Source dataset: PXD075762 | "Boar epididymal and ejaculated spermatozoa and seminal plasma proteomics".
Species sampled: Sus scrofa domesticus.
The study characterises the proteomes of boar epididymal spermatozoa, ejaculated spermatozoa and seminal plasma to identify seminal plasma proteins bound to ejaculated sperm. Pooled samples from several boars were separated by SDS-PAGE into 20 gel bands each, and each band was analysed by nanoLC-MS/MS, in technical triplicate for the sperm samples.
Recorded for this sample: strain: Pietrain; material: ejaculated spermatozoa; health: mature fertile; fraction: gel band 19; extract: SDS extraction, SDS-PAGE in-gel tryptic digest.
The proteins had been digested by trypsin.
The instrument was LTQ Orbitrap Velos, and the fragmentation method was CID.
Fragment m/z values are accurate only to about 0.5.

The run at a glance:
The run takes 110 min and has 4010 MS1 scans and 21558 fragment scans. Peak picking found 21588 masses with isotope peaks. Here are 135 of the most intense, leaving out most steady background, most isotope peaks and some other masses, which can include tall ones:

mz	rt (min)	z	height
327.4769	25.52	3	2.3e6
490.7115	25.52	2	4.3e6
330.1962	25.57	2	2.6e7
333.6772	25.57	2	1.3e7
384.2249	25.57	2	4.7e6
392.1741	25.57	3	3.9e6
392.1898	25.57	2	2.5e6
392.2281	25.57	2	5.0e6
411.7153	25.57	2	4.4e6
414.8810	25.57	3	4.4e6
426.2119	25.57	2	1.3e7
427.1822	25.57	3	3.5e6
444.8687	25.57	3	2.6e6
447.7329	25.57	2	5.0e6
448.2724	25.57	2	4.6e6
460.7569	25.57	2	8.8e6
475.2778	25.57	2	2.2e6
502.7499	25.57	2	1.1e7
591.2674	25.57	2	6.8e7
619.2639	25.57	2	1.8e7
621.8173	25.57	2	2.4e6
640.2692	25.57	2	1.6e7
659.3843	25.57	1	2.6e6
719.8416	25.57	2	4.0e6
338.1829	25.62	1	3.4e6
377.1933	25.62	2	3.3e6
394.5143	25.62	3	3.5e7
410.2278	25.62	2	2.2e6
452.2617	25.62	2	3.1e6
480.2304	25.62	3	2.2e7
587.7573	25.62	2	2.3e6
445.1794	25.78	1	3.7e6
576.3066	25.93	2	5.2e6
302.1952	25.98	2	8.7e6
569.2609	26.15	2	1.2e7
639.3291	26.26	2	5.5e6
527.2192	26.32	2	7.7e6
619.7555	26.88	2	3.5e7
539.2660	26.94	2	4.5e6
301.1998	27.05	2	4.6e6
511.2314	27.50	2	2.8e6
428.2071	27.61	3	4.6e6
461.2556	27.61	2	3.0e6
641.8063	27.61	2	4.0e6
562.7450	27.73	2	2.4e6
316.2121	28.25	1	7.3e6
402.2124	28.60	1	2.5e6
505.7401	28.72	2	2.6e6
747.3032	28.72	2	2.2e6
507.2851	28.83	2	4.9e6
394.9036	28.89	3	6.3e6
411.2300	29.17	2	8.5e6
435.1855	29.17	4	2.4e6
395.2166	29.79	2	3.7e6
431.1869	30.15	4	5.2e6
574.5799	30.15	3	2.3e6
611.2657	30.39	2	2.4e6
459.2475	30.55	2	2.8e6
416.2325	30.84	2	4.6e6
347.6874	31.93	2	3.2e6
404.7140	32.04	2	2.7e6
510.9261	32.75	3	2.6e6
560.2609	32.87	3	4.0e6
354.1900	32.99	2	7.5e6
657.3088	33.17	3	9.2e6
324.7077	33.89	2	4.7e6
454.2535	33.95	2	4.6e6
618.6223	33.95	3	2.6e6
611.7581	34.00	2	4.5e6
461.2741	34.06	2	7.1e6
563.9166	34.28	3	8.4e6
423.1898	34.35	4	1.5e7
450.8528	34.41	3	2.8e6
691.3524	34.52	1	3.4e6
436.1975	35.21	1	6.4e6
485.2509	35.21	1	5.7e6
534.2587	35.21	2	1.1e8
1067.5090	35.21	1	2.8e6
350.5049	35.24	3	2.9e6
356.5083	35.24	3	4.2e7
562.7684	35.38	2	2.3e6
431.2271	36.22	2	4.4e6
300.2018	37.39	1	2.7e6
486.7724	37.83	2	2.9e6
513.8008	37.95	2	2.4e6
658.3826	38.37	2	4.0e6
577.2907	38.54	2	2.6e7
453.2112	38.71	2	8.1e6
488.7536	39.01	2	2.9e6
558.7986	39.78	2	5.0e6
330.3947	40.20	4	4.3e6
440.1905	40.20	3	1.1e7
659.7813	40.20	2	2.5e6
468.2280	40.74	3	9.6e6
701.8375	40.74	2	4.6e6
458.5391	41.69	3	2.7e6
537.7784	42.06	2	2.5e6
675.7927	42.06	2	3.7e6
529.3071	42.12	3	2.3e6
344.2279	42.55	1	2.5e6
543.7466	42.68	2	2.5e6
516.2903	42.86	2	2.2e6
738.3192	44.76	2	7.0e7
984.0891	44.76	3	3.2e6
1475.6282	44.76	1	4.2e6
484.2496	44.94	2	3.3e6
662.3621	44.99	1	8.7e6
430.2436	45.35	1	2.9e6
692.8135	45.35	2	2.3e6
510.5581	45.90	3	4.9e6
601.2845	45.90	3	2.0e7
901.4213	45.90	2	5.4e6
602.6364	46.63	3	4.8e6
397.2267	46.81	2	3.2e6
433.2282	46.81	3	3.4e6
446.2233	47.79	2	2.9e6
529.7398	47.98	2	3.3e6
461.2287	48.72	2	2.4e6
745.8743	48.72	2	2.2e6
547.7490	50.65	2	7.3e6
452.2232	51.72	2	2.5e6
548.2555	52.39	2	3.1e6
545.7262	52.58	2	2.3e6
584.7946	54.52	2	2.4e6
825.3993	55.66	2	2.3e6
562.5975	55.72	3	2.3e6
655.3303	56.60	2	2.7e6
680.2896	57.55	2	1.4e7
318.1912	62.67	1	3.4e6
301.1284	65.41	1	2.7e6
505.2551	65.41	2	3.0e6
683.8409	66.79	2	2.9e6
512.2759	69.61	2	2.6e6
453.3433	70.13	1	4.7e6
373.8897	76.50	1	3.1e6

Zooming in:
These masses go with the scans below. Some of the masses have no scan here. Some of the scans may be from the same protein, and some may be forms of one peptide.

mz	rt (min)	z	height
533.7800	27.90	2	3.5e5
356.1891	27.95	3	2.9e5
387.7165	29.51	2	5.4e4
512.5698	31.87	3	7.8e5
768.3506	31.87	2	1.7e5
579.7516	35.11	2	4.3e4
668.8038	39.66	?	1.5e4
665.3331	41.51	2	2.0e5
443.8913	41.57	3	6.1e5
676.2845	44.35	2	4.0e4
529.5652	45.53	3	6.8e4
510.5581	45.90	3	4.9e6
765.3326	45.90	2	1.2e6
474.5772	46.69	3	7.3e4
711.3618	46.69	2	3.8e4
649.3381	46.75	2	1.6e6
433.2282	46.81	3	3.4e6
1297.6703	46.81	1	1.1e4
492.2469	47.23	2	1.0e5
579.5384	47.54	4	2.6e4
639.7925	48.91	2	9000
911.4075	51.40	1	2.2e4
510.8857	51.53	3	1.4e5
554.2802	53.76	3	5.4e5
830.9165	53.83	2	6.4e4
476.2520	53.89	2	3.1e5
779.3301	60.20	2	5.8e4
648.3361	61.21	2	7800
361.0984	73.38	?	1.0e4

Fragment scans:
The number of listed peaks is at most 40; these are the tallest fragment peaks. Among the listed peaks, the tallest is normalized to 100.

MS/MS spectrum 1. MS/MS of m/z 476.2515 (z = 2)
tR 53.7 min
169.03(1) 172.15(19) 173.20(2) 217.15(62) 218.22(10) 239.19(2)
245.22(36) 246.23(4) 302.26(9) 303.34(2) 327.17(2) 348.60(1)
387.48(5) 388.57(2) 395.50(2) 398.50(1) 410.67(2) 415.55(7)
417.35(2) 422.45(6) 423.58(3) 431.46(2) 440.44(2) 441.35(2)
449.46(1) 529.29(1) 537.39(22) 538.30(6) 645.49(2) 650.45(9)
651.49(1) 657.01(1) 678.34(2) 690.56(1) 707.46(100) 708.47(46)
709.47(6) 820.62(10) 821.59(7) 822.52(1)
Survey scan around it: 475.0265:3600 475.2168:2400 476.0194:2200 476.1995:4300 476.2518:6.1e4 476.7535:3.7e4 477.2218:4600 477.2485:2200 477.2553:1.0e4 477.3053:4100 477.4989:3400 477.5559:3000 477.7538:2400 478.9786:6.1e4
Labelled peaks: 217.15 -> a2 | 245.22 -> b2 | 302.26 -> b3 | 422.45 -> y3 | 537.39 -> y4 | 538.30 -> y4 M+1 | 650.45 -> y5 | 651.49 -> y5 M+1 | 707.46 -> y6 | 708.47 -> y6 M+1 | 820.62 -> y7 | 821.59 -> y7 M+1
Best candidate: MLGIDFQK (99%)

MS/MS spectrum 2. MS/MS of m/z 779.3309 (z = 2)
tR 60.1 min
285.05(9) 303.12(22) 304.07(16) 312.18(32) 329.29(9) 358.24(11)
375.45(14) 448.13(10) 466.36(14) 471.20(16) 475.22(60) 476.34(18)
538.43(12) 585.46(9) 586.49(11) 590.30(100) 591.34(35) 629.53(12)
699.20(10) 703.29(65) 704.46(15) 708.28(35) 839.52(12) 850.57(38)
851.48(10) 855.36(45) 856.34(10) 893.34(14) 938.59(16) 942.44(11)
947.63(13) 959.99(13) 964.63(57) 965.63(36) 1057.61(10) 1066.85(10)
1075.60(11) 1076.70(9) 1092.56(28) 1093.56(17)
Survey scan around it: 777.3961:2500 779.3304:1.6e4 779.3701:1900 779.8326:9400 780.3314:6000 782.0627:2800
Labelled peaks: 285.05 -> b2-H2O | 303.12 -> b2 | 312.18 -> y2 | 448.13 -> b3-H2O | 475.22 -> y3 | 476.34 -> y3 M+1 | 590.30 -> y4 | 591.34 -> y4 M+1 | 703.29 -> y5 | 704.46 -> y5 M+1 | 708.28 -> b5 | 850.57 -> y6 | 851.48 -> y6 M+1 | 855.36 -> b6 | 856.34 -> b6 M+1 | 964.63 -> y7 | 965.63 -> y7 M+1 | 1092.56 -> y8 | 1093.56 -> y8 M+1
Best candidate: (+27.99)-NC(+57.02)YQNFLDYHR (90%)

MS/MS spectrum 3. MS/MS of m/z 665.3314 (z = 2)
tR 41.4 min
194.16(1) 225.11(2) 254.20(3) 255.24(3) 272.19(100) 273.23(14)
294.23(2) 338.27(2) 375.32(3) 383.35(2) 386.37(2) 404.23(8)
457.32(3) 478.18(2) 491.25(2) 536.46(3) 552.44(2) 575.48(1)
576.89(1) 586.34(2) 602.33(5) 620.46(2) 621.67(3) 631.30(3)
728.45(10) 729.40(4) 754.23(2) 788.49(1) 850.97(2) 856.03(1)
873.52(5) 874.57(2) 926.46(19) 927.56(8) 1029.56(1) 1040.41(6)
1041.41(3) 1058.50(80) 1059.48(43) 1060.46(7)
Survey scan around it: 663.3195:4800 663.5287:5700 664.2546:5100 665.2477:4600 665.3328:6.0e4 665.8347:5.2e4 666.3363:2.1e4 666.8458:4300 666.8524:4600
Labelled peaks: 254.20 -> y2-H2O | 255.24 -> y2-NH3 | 272.19 -> y2 | 404.23 -> b3 | 602.33 -> b5 | 631.30 -> y5 | 728.45 -> y6 | 729.40 -> y6 M+1 | 926.46 -> y8 | 927.56 -> y8 M+1 | 1040.41 -> b9-H2O | 1058.50 -> b9 | 1059.48 -> b9 M+1
Best candidate: GKW(+31.99)PTPPFDPR (40%)

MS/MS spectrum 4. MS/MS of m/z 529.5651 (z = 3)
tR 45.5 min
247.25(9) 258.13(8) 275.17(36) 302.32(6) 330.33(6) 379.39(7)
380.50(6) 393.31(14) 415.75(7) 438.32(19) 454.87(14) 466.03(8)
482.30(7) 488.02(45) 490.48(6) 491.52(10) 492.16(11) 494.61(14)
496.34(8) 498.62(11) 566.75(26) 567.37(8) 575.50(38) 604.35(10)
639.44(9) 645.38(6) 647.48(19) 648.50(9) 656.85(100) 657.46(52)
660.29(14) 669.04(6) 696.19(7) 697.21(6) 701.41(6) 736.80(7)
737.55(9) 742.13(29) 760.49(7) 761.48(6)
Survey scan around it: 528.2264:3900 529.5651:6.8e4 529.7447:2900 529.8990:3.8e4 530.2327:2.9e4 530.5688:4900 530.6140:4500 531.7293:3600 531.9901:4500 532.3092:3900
Labelled peaks: 247.25 -> a2 | 258.13 -> b2-NH3 | 275.17 -> b2 | 438.32 -> b3 | 575.50 -> y8^2+ | 647.48 -> y4 | 648.50 -> y4 M+1 | 656.85 -> y9^2+ | 760.49 -> y5
Best candidate: NC(+57.02)YQNFLDYH(+57.02)R (50%); alternatively NC(+57.02)YQNFLD(+57.02)YHR (20%)

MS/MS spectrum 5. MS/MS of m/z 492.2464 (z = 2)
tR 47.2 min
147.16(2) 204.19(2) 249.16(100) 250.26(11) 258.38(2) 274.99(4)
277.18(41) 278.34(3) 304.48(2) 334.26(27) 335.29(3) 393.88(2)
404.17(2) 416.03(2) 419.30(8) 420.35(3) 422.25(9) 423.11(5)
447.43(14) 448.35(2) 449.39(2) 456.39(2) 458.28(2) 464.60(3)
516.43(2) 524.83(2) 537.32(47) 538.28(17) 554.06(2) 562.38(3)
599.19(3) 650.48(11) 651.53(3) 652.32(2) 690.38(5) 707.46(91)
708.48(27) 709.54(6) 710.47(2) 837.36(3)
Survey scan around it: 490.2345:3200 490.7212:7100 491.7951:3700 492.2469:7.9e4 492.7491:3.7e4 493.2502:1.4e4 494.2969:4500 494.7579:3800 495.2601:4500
Against scan 1, this peptide measures about 31.99 Da heavier. The peaks in common include scan 1's y3, y4, y5 and y6. Shifted by that mass: that scan's b2 to 277.18, b3 to 334.26.
Labelled peaks: 147.16 -> y1 | 249.16 -> a2 | 277.18 -> b2 | 334.26 -> b3 | 404.17 -> y3-H2O | 419.30 -> a4 | 422.25 -> y3 | 447.43 -> b4 | 448.35 -> b4 M+1 | 537.32 -> y4 | 538.28 -> y4 M+1 | 562.38 -> b5 | 650.48 -> y5 | 651.53 -> y5 M+1 | 690.38 -> y6-NH3 | 707.46 -> y6 | 708.48 -> y6 M+1 | 837.36 -> b7
Best candidate: M(+31.99)LGIDFQK (90%)

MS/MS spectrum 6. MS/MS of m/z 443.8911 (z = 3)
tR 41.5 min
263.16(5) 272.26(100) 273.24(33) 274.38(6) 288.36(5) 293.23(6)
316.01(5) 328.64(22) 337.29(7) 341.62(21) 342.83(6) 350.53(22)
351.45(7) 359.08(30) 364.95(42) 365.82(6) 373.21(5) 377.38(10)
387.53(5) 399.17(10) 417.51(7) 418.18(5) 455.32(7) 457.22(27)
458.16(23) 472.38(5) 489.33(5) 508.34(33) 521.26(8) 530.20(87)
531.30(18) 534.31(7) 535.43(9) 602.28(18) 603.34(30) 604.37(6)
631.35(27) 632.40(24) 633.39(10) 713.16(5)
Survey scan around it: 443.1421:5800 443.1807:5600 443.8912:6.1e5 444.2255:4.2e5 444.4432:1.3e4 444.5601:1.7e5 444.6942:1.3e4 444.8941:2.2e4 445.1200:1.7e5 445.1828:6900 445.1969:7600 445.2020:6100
Labelled peaks: 272.26 -> y2 | 350.53 -> b6^2+ | 364.95 -> y6^2+ | 399.17 -> b7^2+ | 472.38 -> b8^2+ | 530.20 -> b9^2+ | 534.31 -> y4 | 602.28 -> b5 | 631.35 -> y5
Best candidate: GKW(+31.99)PTPPFDPR (85%)

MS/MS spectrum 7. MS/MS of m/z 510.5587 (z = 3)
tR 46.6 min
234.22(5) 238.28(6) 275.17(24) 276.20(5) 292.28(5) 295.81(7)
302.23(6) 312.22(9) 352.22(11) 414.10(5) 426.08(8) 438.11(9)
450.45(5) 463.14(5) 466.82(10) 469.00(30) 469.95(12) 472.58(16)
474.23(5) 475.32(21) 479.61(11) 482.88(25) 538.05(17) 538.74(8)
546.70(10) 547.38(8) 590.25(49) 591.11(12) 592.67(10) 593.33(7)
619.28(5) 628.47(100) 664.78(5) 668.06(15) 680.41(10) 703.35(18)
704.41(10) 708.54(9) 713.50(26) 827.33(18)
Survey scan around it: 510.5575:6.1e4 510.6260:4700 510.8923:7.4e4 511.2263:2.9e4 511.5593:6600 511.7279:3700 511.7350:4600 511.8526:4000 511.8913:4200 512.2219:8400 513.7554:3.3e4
Compared with scan 2, this peptide measures about 27.99 Da lighter. Recurring here: scan 2's y2, y3, y4 and y5. Moved by the same mass: that scan's b2 to 275.17, b5 to 680.41, b6 to 827.33.
Labelled peaks: 238.28 -> y3^2+ | 275.17 -> b2 | 295.81 -> y4^2+ | 312.22 -> y2 | 352.22 -> y5^2+ | 414.10 -> b6^2+ | 438.11 -> b3 | 472.58 -> y10^3+ | 475.32 -> y3 | 482.88 -> y7^2+ | 546.70 -> y8^2+ | 590.25 -> y4 | 591.11 -> y4 M+1 | 619.28 -> y9-H2O^2+ | 628.47 -> y9^2+ | 680.41 -> b5 | 703.35 -> y5 | 704.41 -> y5 M+1 | 708.54 -> y10^2+ | 827.33 -> b6
Best candidate: NC(+57.02)YQNFLDYHR (99%)

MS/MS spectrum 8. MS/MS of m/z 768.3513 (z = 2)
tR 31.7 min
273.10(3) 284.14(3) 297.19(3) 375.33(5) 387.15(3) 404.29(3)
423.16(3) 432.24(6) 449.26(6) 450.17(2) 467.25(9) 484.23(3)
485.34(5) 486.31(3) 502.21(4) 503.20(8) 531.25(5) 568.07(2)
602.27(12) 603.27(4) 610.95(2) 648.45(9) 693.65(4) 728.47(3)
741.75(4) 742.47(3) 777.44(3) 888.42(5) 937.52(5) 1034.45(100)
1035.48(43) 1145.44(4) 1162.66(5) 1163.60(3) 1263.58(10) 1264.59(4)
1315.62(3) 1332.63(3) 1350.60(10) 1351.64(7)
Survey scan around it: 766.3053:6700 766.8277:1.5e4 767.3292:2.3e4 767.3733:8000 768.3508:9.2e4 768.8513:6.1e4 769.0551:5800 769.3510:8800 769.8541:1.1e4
Labelled peaks: 273.10 -> b3 | 467.25 -> y3-H2O | 484.23 -> b5-H2O | 502.21 -> b5 | 648.45 -> y4 | 742.47 -> b7-NH3 | 777.44 -> y5 | 888.42 -> b8 | 937.52 -> y6 | 1034.45 -> y7 | 1035.48 -> y7 M+1 | 1145.44 -> y8-NH3 | 1162.66 -> y8 | 1163.60 -> y8 M+1 | 1263.58 -> y9 | 1264.59 -> y9 M+1 | 1332.63 -> y10-H2O | 1350.60 -> y10 | 1351.64 -> y10 M+1
Best candidate: GKSTQPC(+57.02)EYYFR (99%)

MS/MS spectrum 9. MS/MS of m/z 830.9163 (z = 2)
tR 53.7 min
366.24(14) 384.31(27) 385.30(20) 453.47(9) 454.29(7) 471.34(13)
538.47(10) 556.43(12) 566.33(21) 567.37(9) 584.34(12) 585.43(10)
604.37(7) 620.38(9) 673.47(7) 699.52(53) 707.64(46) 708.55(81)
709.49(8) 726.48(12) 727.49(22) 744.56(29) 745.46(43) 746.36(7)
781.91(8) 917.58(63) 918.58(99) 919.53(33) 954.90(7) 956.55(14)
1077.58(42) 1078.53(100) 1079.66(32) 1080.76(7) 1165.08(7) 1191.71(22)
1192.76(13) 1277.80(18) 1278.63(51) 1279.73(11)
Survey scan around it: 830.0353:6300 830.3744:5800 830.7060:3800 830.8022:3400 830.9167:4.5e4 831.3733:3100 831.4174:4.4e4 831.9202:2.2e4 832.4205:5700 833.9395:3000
Labelled peaks: 366.24 -> b3-H2O | 384.31 -> b3 | 471.34 -> b4 | 556.43 -> a5 | 566.33 -> b5-H2O | 567.37 -> b5-H2O M+1 | 584.34 -> b5 | 620.38 -> y4 | 726.48 -> b6-H2O | 744.56 -> b6 | 917.58 -> y7 | 1077.58 -> y8 | 1277.80 -> y10
Best candidate: VFHSLC(+57.02)PISW(+31.99)VQR (85%)

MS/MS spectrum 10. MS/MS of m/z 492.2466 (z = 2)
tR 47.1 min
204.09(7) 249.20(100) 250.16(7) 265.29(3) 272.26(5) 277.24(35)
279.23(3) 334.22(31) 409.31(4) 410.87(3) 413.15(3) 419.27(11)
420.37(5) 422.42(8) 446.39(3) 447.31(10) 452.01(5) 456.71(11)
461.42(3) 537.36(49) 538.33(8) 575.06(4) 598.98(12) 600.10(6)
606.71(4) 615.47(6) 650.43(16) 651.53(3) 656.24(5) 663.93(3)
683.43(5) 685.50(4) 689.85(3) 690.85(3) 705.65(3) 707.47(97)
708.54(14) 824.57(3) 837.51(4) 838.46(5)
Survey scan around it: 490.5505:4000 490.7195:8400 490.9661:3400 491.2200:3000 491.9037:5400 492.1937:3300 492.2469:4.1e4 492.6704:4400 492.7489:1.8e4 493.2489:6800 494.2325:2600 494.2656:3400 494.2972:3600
The same precursor as scan 5 and at about the same time. Recurring here: scan 5's b2, b3, b4, b7, y3, y4, y5 and y6.
Labelled peaks: 249.20 -> a2 | 277.24 -> b2 | 334.22 -> b3 | 410.87 -> y7^2+ | 419.27 -> a4 | 422.42 -> y3 | 447.31 -> b4 | 537.36 -> y4 | 538.33 -> y4 M+1 | 650.43 -> y5 | 651.53 -> y5 M+1 | 707.47 -> y6 | 708.54 -> y6 M+1 | 837.51 -> b7
Best candidate: M(+31.99)LGIDFQK (90%)

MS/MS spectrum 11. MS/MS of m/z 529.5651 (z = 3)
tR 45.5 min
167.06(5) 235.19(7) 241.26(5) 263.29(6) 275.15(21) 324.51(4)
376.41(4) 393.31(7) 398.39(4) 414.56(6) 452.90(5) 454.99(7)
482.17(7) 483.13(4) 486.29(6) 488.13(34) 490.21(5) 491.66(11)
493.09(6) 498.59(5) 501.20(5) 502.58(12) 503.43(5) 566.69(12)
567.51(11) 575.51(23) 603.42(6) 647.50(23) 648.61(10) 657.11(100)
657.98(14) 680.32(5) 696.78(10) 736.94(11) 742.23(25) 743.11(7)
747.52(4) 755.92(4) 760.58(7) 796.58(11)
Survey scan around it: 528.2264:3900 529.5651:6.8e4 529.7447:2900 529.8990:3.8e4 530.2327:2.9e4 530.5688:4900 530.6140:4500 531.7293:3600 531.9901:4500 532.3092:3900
Compared with scan 7, this peptide measures about 57.02 Da heavier. Recurring here: that scan's b2, b5 and b6^2+. Shifted by that mass, divided by the ion's charge: scan 7's y4 to 647.50, y4^2+ to 324.51, y5 to 760.58, y8^2+ to 575.51, y9^2+ to 657.11.
Labelled peaks: 275.15 -> b2 | 324.51 -> y4^2+ | 414.56 -> b6^2+ | 502.58 -> y7-H2O^2+ | 575.51 -> y8^2+ | 647.50 -> y4 | 648.61 -> y4 M+1 | 657.11 -> y9^2+ | 680.32 -> b5 | 736.94 -> y10^2+ | 760.58 -> y5
Best candidate: NC(+57.02)YQNFLDYH(+57.02)R (50%); alternatively NC(+57.02)YQNFLD(+57.02)YHR (20%)

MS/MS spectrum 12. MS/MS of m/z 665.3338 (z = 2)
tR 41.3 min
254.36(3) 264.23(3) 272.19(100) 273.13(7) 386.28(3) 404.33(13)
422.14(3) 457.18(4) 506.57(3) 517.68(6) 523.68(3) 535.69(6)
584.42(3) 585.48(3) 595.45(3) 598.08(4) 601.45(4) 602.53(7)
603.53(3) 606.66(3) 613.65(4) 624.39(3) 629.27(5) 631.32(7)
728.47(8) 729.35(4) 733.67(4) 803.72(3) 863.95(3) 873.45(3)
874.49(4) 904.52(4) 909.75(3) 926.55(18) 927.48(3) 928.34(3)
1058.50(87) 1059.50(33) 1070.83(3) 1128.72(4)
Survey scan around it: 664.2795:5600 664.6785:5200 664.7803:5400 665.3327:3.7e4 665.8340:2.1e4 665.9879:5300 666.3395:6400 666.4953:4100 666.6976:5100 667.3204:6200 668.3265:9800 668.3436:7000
Labelled peaks: 254.36 -> y2-H2O | 272.19 -> y2 | 386.28 -> b3-H2O | 404.33 -> b3 | 584.42 -> b5-H2O | 602.53 -> b5 | 603.53 -> b5 M+1 | 631.32 -> y5 | 728.47 -> y6 | 729.35 -> y6 M+1 | 926.55 -> y8 | 927.48 -> y8 M+1 | 1058.50 -> b9 | 1059.50 -> b9 M+1
Best candidate: GKW(+31.99)PTPPFDPR (40%)

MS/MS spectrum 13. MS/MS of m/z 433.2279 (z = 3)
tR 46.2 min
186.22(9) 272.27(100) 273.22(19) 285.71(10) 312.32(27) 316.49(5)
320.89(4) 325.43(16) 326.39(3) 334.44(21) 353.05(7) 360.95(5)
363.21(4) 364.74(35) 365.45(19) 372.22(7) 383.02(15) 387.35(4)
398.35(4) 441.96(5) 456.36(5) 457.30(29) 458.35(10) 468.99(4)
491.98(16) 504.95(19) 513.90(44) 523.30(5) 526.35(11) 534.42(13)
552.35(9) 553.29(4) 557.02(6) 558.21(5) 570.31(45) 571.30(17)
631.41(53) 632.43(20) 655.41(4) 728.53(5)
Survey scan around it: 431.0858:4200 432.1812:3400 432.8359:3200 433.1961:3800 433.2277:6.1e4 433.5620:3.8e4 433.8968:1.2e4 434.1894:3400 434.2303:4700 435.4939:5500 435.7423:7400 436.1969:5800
Relative to scan 6, the neutral mass is about 31.99 Da lighter. Recurring here: scan 6's y2, y4, y5 and y6^2+. Moved by the same mass, divided by the ion's charge: that scan's b5 to 570.31, b6^2+ to 334.44, b7^2+ to 383.02, b8^2+ to 456.36, b9^2+ to 513.90.
Labelled peaks: 186.22 -> b2 | 272.27 -> y2 | 285.71 -> b5^2+ | 316.49 -> y5^2+ | 325.43 -> b6-H2O^2+ | 334.44 -> b6^2+ | 364.74 -> y6^2+ | 372.22 -> b3 | 383.02 -> b7^2+ | 387.35 -> y3 | 456.36 -> b8^2+ | 504.95 -> b9-H2O^2+ | 513.90 -> b9^2+ | 534.42 -> y4 | 552.35 -> b5-H2O | 557.02 -> y9^2+ | 570.31 -> b5 | 571.30 -> b5 M+1 | 631.41 -> y5 | 632.43 -> y5 M+1 | 728.53 -> y6
Best candidate: GKWPTPPFDPR (99%)

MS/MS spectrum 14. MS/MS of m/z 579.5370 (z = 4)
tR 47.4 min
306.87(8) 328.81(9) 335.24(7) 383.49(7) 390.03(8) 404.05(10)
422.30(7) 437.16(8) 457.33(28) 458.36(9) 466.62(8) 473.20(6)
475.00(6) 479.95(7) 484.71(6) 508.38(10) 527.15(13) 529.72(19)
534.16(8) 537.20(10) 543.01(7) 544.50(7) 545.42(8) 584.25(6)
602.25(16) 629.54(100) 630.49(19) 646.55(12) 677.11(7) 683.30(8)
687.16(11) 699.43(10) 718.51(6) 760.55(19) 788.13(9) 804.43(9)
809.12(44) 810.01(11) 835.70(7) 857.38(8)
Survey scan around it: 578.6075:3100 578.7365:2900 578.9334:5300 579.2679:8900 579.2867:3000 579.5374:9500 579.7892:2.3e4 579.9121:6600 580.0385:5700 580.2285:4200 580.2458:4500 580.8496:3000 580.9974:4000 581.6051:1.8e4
Labelled peaks: 404.05 -> y3 or b3 | 473.20 -> a4 | 529.72 -> b9^2+ | 584.25 -> b5-H2O | 602.25 -> b5 | 629.54 -> y10^2+ | 687.16 -> y11^2+ | 699.43 -> b6 | 760.55 -> y12^2+ or y6 | 809.12 -> y13^2+ | 835.70 -> b14^2+ | 857.38 -> y7
Best candidate: GKW(+31.99)PTPPFDPRFPNQNQTR (35%)

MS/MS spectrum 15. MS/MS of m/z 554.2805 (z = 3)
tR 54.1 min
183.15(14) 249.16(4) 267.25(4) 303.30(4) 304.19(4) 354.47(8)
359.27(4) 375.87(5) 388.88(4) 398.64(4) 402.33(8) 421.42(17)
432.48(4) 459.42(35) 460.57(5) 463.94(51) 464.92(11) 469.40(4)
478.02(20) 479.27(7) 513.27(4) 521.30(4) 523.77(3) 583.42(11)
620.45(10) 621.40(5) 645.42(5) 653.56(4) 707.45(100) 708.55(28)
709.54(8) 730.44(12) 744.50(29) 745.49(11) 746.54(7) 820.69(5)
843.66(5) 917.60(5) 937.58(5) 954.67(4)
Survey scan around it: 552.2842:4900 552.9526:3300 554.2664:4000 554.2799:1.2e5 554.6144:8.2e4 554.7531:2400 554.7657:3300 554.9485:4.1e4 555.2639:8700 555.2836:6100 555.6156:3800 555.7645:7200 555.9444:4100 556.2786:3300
The same neutral mass as scan 9, in a different charge state and at about the same time. Shared peaks include scan 9's b6, y4 and y7.
Labelled peaks: 303.30 -> y2 | 354.47 -> y5^2+ | 402.33 -> y3 | 421.42 -> b7^2+ | 459.42 -> y7^2+ | 478.02 -> b8^2+ | 620.45 -> y4 | 707.45 -> y5 | 708.55 -> y5 M+1 | 744.50 -> b6 | 745.49 -> b6 M+1 | 820.69 -> y6 | 917.60 -> y7 | 954.67 -> b8
Best candidate: VFHSLC(+57.02)PISW(+31.99)VQR (90%)

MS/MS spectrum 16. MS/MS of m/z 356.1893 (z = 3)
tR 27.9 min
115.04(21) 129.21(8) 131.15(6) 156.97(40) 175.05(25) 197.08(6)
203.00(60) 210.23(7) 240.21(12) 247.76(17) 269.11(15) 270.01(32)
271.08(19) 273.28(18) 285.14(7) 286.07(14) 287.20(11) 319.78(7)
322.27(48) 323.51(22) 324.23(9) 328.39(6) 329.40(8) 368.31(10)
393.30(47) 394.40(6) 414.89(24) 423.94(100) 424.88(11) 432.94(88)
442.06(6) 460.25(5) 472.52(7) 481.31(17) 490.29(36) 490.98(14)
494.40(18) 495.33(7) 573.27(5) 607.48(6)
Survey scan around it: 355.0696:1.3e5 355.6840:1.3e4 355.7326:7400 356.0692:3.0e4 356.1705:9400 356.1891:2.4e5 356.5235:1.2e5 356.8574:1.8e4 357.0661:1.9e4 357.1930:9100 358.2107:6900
Labelled peaks: 175.05 -> y1 or a2 | 197.08 -> y3^2+ | 203.00 -> b2 | 247.76 -> y4^2+ | 322.27 -> y2 | 368.31 -> y6^2+ | 393.30 -> y3 | 394.40 -> y3 M+1 | 432.94 -> y7^2+ | 460.25 -> b4 | 490.29 -> y8^2+ | 494.40 -> y4 | 495.33 -> y4 M+1 | 573.27 -> b5 | 607.48 -> y5
Best candidate: SDEKLTAFR (99%)

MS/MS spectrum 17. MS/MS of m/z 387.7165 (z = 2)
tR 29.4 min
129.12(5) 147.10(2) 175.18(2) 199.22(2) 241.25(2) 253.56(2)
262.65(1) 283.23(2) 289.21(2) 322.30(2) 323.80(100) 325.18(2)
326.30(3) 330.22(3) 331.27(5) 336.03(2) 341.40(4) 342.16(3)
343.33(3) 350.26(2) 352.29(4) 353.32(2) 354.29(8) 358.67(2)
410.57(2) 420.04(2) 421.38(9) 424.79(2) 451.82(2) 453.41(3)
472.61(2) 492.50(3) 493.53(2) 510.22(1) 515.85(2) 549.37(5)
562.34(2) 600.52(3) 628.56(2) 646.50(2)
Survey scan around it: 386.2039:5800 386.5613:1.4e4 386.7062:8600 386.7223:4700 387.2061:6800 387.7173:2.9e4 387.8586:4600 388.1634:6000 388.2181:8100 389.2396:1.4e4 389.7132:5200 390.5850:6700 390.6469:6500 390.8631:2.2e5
Labelled peaks: 129.12 -> b2 | 175.18 -> y1 | 283.23 -> b4 | 322.30 -> y2 | 323.80 -> y6^2+ | 326.30 -> a5 | 352.29 -> y7^2+ | 354.29 -> b5 | 421.38 -> y3 | 453.41 -> b6 | 492.50 -> y4 | 549.37 -> y5 | 600.52 -> b7 | 646.50 -> y6
Best candidate: AGPGAVFR (99%)

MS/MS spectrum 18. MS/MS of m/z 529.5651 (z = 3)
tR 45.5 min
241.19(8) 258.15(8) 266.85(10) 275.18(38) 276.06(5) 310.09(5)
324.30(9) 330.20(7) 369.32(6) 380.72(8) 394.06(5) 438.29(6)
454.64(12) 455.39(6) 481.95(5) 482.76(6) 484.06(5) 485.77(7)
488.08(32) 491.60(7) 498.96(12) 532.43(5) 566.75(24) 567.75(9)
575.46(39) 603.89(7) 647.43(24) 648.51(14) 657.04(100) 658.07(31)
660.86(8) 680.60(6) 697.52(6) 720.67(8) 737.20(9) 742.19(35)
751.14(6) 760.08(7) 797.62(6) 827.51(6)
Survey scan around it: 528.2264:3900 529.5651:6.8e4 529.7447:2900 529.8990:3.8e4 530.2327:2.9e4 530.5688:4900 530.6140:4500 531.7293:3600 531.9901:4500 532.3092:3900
Against scan 7, this peptide measures about 57.02 Da heavier. Recurring here: that scan's b2, b3 and b6. Shifted by that mass, divided by the ion's charge: that scan's y2 to 369.32, y3 to 532.43, y3^2+ to 266.85, y4 to 647.43, y4^2+ to 324.30.
Labelled peaks: 258.15 -> b2-NH3 | 266.85 -> y3^2+ | 275.18 -> b2 | 324.30 -> y4^2+ | 369.32 -> y2 | 380.72 -> y5^2+ | 438.29 -> b3 | 454.64 -> y6^2+ | 532.43 -> y3 | 566.75 -> y8-H2O^2+ or y8-NH3^2+ | 575.46 -> y8^2+ | 647.43 -> y4 | 657.04 -> y9^2+ | 737.20 -> y10^2+ | 827.51 -> b6
Best candidate: NC(+57.02)YQNFLDYH(+57.02)R (70%)

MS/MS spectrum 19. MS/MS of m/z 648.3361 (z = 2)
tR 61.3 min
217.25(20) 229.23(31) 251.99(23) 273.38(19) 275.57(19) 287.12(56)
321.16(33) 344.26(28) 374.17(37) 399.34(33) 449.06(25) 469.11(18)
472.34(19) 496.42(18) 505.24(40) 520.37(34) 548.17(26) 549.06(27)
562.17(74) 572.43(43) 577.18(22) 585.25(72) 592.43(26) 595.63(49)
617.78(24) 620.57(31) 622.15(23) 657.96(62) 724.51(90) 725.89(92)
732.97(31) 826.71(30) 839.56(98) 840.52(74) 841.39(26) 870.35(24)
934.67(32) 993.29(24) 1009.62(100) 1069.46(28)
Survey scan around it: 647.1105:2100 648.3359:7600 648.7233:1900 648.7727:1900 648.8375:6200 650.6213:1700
Labelled peaks: 217.25 -> y2-NH3 | 287.12 -> b2 | 321.16 -> y3 | 344.26 -> b3 | 449.06 -> y4 | 496.42 -> y9-H2O^2+ | 505.24 -> y9^2+ | 562.17 -> y10^2+ | 572.43 -> b5 | 577.18 -> y5 | 724.51 -> y6 | 839.56 -> y7 | 1009.62 -> y9
Best candidate: (+42.01)-MLGIDFQKSSK (99%)

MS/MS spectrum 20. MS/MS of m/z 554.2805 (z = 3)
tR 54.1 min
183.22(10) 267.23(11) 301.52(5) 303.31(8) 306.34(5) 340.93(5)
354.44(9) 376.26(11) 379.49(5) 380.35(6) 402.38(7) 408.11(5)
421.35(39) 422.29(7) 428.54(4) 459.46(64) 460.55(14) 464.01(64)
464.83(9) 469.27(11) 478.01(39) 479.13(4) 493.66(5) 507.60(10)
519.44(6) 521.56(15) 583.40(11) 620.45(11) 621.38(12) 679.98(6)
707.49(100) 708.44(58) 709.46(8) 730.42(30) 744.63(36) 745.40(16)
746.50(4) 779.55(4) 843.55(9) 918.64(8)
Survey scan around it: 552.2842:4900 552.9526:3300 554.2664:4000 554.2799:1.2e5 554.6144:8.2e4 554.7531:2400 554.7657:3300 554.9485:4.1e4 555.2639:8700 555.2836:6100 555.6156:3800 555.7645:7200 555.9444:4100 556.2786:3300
The same precursor as scan 15 and at about the same time. The peaks in common include that scan's b7^2+, b8^2+, y2, y3, y4, y5, y5^2+ and y7^2+.
Labelled peaks: 303.31 -> y2 | 354.44 -> y5^2+ | 402.38 -> y3 | 421.35 -> b7^2+ | 459.46 -> y7^2+ | 478.01 -> b8^2+ | 521.56 -> b9^2+ or y12^3+ | 620.45 -> y4 | 621.38 -> b10-H2O^2+ | 679.98 -> b11^2+ | 707.49 -> y5 | 708.44 -> y5 M+1
Best candidate: VFHSLC(+57.02)PISW(+31.99)VQR (90%)

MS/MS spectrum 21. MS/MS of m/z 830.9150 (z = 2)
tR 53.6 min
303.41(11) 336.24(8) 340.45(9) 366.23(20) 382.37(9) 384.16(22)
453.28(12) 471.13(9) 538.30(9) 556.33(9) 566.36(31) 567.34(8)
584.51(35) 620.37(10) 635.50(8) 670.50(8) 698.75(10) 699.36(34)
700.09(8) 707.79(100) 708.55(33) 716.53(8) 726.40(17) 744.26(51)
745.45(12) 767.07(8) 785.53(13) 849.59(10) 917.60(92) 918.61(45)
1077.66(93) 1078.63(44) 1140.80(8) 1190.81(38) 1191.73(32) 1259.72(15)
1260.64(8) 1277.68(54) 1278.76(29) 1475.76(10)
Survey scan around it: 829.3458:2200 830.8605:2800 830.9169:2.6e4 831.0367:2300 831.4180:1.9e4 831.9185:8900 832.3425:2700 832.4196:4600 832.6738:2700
The same precursor as scan 9 and at about the same time. Shared peaks include that scan's b3, b4, b5, y4, y7, y8 and y10.
Labelled peaks: 303.41 -> y2 | 366.23 -> b3-H2O | 384.16 -> b3 | 453.28 -> b4-H2O | 471.13 -> b4 | 556.33 -> a5 | 566.36 -> b5-H2O | 567.34 -> b5-H2O M+1 | 584.51 -> b5 | 620.37 -> y4 | 707.79 -> y11^2+ or y5 | 716.53 -> a6 | 726.40 -> b6-H2O | 744.26 -> b12^2+ or b6 | 917.60 -> y7 | 918.61 -> y7 M+1 | 1077.66 -> y8 | 1078.63 -> y8 M+1 | 1190.81 -> y9 | 1191.73 -> y9 M+1 | 1259.72 -> b10 | 1277.68 -> y10 | 1278.76 -> y10 M+1
Best candidate: VFHSLC(+57.02)PISW(+31.99)VQR (80%)

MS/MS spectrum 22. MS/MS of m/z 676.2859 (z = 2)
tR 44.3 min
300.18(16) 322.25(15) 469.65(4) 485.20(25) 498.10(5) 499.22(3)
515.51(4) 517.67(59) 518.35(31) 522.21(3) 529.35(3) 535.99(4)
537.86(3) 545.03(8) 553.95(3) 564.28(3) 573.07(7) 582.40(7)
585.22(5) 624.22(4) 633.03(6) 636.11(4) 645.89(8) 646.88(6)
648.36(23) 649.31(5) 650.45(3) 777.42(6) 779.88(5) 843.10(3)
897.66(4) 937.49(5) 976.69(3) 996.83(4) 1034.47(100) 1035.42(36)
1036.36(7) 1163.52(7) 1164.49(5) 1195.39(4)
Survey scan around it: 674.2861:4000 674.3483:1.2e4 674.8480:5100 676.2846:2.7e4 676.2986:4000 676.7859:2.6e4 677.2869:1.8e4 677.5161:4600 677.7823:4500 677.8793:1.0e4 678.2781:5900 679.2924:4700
Against scan 8, this peptide measures about 184.13 Da lighter. Shared peaks include that scan's y4, y5, y6 and y7.
Labelled peaks: 300.18 -> b3-H2O | 322.25 -> y2 | 485.20 -> y3 | 517.67 -> y7^2+ | 582.40 -> y8^2+ | 633.03 -> y9^2+ | 648.36 -> y4 | 649.31 -> y4 M+1 | 777.42 -> y5 | 937.49 -> y6 | 1034.47 -> y7 | 1035.42 -> y7 M+1 | 1163.52 -> y8 | 1164.49 -> y8 M+1
Best candidate: STQ(+0.98)PC(+57.02)EYYFR (99%)

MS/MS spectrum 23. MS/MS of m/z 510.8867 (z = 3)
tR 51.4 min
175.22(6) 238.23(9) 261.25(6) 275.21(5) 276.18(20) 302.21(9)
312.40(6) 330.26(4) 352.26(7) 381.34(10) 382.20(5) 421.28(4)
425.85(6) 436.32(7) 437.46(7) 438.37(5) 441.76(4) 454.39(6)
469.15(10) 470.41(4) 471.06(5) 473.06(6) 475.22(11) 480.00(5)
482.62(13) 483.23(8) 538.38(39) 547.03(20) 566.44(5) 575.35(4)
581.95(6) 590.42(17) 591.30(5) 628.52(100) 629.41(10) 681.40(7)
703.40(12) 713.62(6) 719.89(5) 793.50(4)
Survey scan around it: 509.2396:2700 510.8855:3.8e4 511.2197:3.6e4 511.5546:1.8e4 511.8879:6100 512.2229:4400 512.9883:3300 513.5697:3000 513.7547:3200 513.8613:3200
Labelled peaks: 175.22 -> y1 | 238.23 -> y3^2+ | 276.18 -> b2 | 312.40 -> y2 | 352.26 -> y5^2+ | 421.28 -> b3-H2O | 425.85 -> y6^2+ | 475.22 -> y3 | 482.62 -> y7^2+ | 547.03 -> y8^2+ | 590.42 -> y4 | 591.30 -> y4 M+1 | 628.52 -> y9^2+ | 681.40 -> b5 | 703.40 -> y5
Best candidate: N(+0.98)C(+57.02)YQNFLDYHR (45%); alternatively NC(+57.02)YQN(+0.98)FLDYHR (40%); alternatively NC(+57.02)YQ(+0.98)NFLDYHR (15%)

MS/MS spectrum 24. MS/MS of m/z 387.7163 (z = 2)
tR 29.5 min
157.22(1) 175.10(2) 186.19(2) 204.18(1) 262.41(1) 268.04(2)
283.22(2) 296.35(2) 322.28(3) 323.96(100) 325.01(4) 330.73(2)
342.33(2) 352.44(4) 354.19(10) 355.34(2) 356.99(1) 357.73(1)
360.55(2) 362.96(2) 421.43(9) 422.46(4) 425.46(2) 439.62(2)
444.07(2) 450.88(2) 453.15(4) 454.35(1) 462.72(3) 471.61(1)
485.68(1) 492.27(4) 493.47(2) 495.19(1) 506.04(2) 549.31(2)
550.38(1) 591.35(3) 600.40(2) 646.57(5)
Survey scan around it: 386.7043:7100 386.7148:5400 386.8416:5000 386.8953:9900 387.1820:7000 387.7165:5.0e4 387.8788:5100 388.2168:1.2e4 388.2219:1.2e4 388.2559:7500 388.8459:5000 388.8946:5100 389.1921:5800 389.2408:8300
Same precursor as scan 17 and at about the same time. Recurring here: that scan's b6, y1, y2, y3, y4, y6, y6^2+ and y7^2+.
Labelled peaks: 175.10 -> y1 | 322.28 -> y2 | 323.96 -> y6^2+ | 352.44 -> y7^2+ | 354.19 -> b5 | 355.34 -> b5 M+1 | 421.43 -> y3 | 453.15 -> b6 | 454.35 -> b6 M+1 | 492.27 -> y4 | 646.57 -> y6
Best candidate: AGPGAVFR (99%)

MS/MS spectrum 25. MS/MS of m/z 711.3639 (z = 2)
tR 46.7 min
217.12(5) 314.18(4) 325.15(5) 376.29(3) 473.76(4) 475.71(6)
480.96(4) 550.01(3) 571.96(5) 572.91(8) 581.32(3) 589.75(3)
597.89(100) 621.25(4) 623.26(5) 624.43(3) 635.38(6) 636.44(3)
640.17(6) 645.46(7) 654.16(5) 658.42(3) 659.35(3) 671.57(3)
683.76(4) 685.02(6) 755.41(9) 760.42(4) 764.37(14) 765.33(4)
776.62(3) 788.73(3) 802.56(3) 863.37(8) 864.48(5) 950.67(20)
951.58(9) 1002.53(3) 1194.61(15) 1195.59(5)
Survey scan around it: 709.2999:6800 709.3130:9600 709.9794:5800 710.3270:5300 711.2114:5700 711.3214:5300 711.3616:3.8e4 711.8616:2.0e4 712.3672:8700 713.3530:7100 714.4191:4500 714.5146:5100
Labelled peaks: 325.15 -> b3 | 475.71 -> y7^2+ | 597.89 -> y9^2+ | 635.38 -> y4 | 636.44 -> y4 M+1 | 658.42 -> b6 | 764.37 -> y5 | 765.33 -> y5 M+1 | 863.37 -> y6 | 864.48 -> y6 M+1 | 950.67 -> y7 | 951.58 -> y7 M+1 | 1194.61 -> y9 | 1195.59 -> y9 M+1
Best candidate: NLPFSVENKW(+31.99)R (85%)

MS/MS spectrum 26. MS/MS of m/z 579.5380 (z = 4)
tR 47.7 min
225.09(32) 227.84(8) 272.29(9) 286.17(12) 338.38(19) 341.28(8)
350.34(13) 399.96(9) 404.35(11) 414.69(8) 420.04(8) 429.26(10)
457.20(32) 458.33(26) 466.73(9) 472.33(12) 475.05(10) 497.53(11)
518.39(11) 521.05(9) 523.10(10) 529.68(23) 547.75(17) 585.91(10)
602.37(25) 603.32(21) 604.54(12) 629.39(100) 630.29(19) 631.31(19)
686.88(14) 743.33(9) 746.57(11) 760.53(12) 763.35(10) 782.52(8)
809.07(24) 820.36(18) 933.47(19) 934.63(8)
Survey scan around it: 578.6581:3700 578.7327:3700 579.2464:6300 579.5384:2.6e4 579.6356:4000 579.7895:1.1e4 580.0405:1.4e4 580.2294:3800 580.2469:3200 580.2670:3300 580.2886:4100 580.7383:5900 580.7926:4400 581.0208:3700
Labelled peaks: 350.34 -> b6^2+ | 404.35 -> y3 | 472.33 -> b8^2+ | 518.39 -> y4 | 521.05 -> b9-H2O^2+ | 602.37 -> b5 | 629.39 -> y10^2+ | 686.88 -> y11^2+ | 760.53 -> y6 or y12^2+ | 809.07 -> y13^2+
Best candidate: GKW(+31.99)PTPPFDPRFPNQNQTR (35%)

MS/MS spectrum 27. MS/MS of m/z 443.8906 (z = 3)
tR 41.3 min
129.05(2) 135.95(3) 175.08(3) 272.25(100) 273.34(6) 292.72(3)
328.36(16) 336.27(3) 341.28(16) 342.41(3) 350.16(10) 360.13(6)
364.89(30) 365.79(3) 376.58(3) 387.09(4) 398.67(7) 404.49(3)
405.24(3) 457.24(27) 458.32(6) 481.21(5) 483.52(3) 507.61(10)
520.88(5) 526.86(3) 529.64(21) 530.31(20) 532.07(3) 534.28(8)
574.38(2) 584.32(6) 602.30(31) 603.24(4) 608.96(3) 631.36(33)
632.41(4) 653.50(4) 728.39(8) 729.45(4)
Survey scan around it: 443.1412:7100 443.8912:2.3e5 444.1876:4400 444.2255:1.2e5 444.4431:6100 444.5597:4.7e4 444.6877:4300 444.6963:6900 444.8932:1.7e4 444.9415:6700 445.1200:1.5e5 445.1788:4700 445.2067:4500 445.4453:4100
The same precursor as scan 6 and at about the same time. Recurring here: that scan's b5, b6^2+, b7^2+, y2, y4, y5 and y6^2+.
Labelled peaks: 175.08 -> y1 | 272.25 -> y2 | 341.28 -> b6-H2O^2+ | 350.16 -> b6^2+ | 364.89 -> y6^2+ | 398.67 -> b7^2+ | 529.64 -> b9^2+ | 534.28 -> y4 | 584.32 -> b5-H2O | 602.30 -> b5 | 603.24 -> b5 M+1 | 631.36 -> y5 | 632.41 -> y5 M+1 | 728.39 -> y6 | 729.45 -> y6 M+1
Best candidate: GKW(+31.99)PTPPFDPR (85%)

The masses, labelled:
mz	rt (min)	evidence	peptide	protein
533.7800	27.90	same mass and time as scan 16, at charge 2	SDEKLTAFR	NADH dehydrogenase [ubiquinone] 1 beta subcomplex subunit 1 (A0A480JM54)
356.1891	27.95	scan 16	SDEKLTAFR	NADH dehydrogenase [ubiquinone] 1 beta subcomplex subunit 1 (A0A480JM54)
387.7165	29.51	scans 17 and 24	AGPGAVFR	Transmembrane protein 256 (A0A8D1AEW6)
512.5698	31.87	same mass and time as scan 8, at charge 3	GKSTQPC(+57.02)EYYFR	COX6B2
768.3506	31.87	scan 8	GKSTQPC(+57.02)EYYFR	COX6B2
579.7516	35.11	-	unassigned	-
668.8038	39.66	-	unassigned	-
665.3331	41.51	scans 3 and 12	GKW(+31.99)PTPPFDPR (only a guess)	COX6B2, if the peptide is right
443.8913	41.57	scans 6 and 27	GKW(+31.99)PTPPFDPR	COX6B2
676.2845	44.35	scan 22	STQ(+0.98)PC(+57.02)EYYFR	COX6B2
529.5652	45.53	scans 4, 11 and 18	NC(+57.02)YQNFLDYH(+57.02)R (uncertain)	COX6B2, if the peptide is right
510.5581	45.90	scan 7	NC(+57.02)YQNFLDYHR	COX6B2
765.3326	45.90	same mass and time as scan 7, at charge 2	NC(+57.02)YQNFLDYHR	COX6B2
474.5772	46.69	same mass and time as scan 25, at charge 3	NLPFSVENKW(+31.99)R	COX7C
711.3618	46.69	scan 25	NLPFSVENKW(+31.99)R	COX7C
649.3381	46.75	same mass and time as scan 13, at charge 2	GKWPTPPFDPR	COX6B2
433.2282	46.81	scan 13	GKWPTPPFDPR	COX6B2
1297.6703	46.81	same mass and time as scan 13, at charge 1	GKWPTPPFDPR	COX6B2
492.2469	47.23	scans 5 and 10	M(+31.99)LGIDFQK	COX6B2
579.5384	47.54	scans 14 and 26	GKW(+31.99)PTPPFDPRFPNQNQTR (only a guess)	COX6B2, if the peptide is right
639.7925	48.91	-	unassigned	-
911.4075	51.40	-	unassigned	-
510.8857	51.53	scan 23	N(+0.98)C(+57.02)YQNFLDYHR (site uncertain)	COX6B2
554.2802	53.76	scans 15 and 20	VFHSLC(+57.02)PISW(+31.99)VQR	COX6B2
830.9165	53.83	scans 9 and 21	VFHSLC(+57.02)PISW(+31.99)VQR	COX6B2
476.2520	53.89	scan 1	MLGIDFQK	COX6B2
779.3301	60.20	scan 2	(+27.99)-NC(+57.02)YQNFLDYHR	COX6B2
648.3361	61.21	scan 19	(+42.01)-MLGIDFQKSSK	COX6B2
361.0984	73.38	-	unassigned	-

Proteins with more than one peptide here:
- Scans 1, 2, 5, 6, 7, 8, 9, 10, 13, 15, 19, 20, 22, 23 and 27: 7 peptides of Cytochrome c oxidase subunit (COX6B2, A0A8D0ZCX2). These scans cover residues 1-22, 31-41 and 50-74 of its 88 residues. Scans 3, 4, 11, 12, 14, 18, 21 and 26 may belong here too.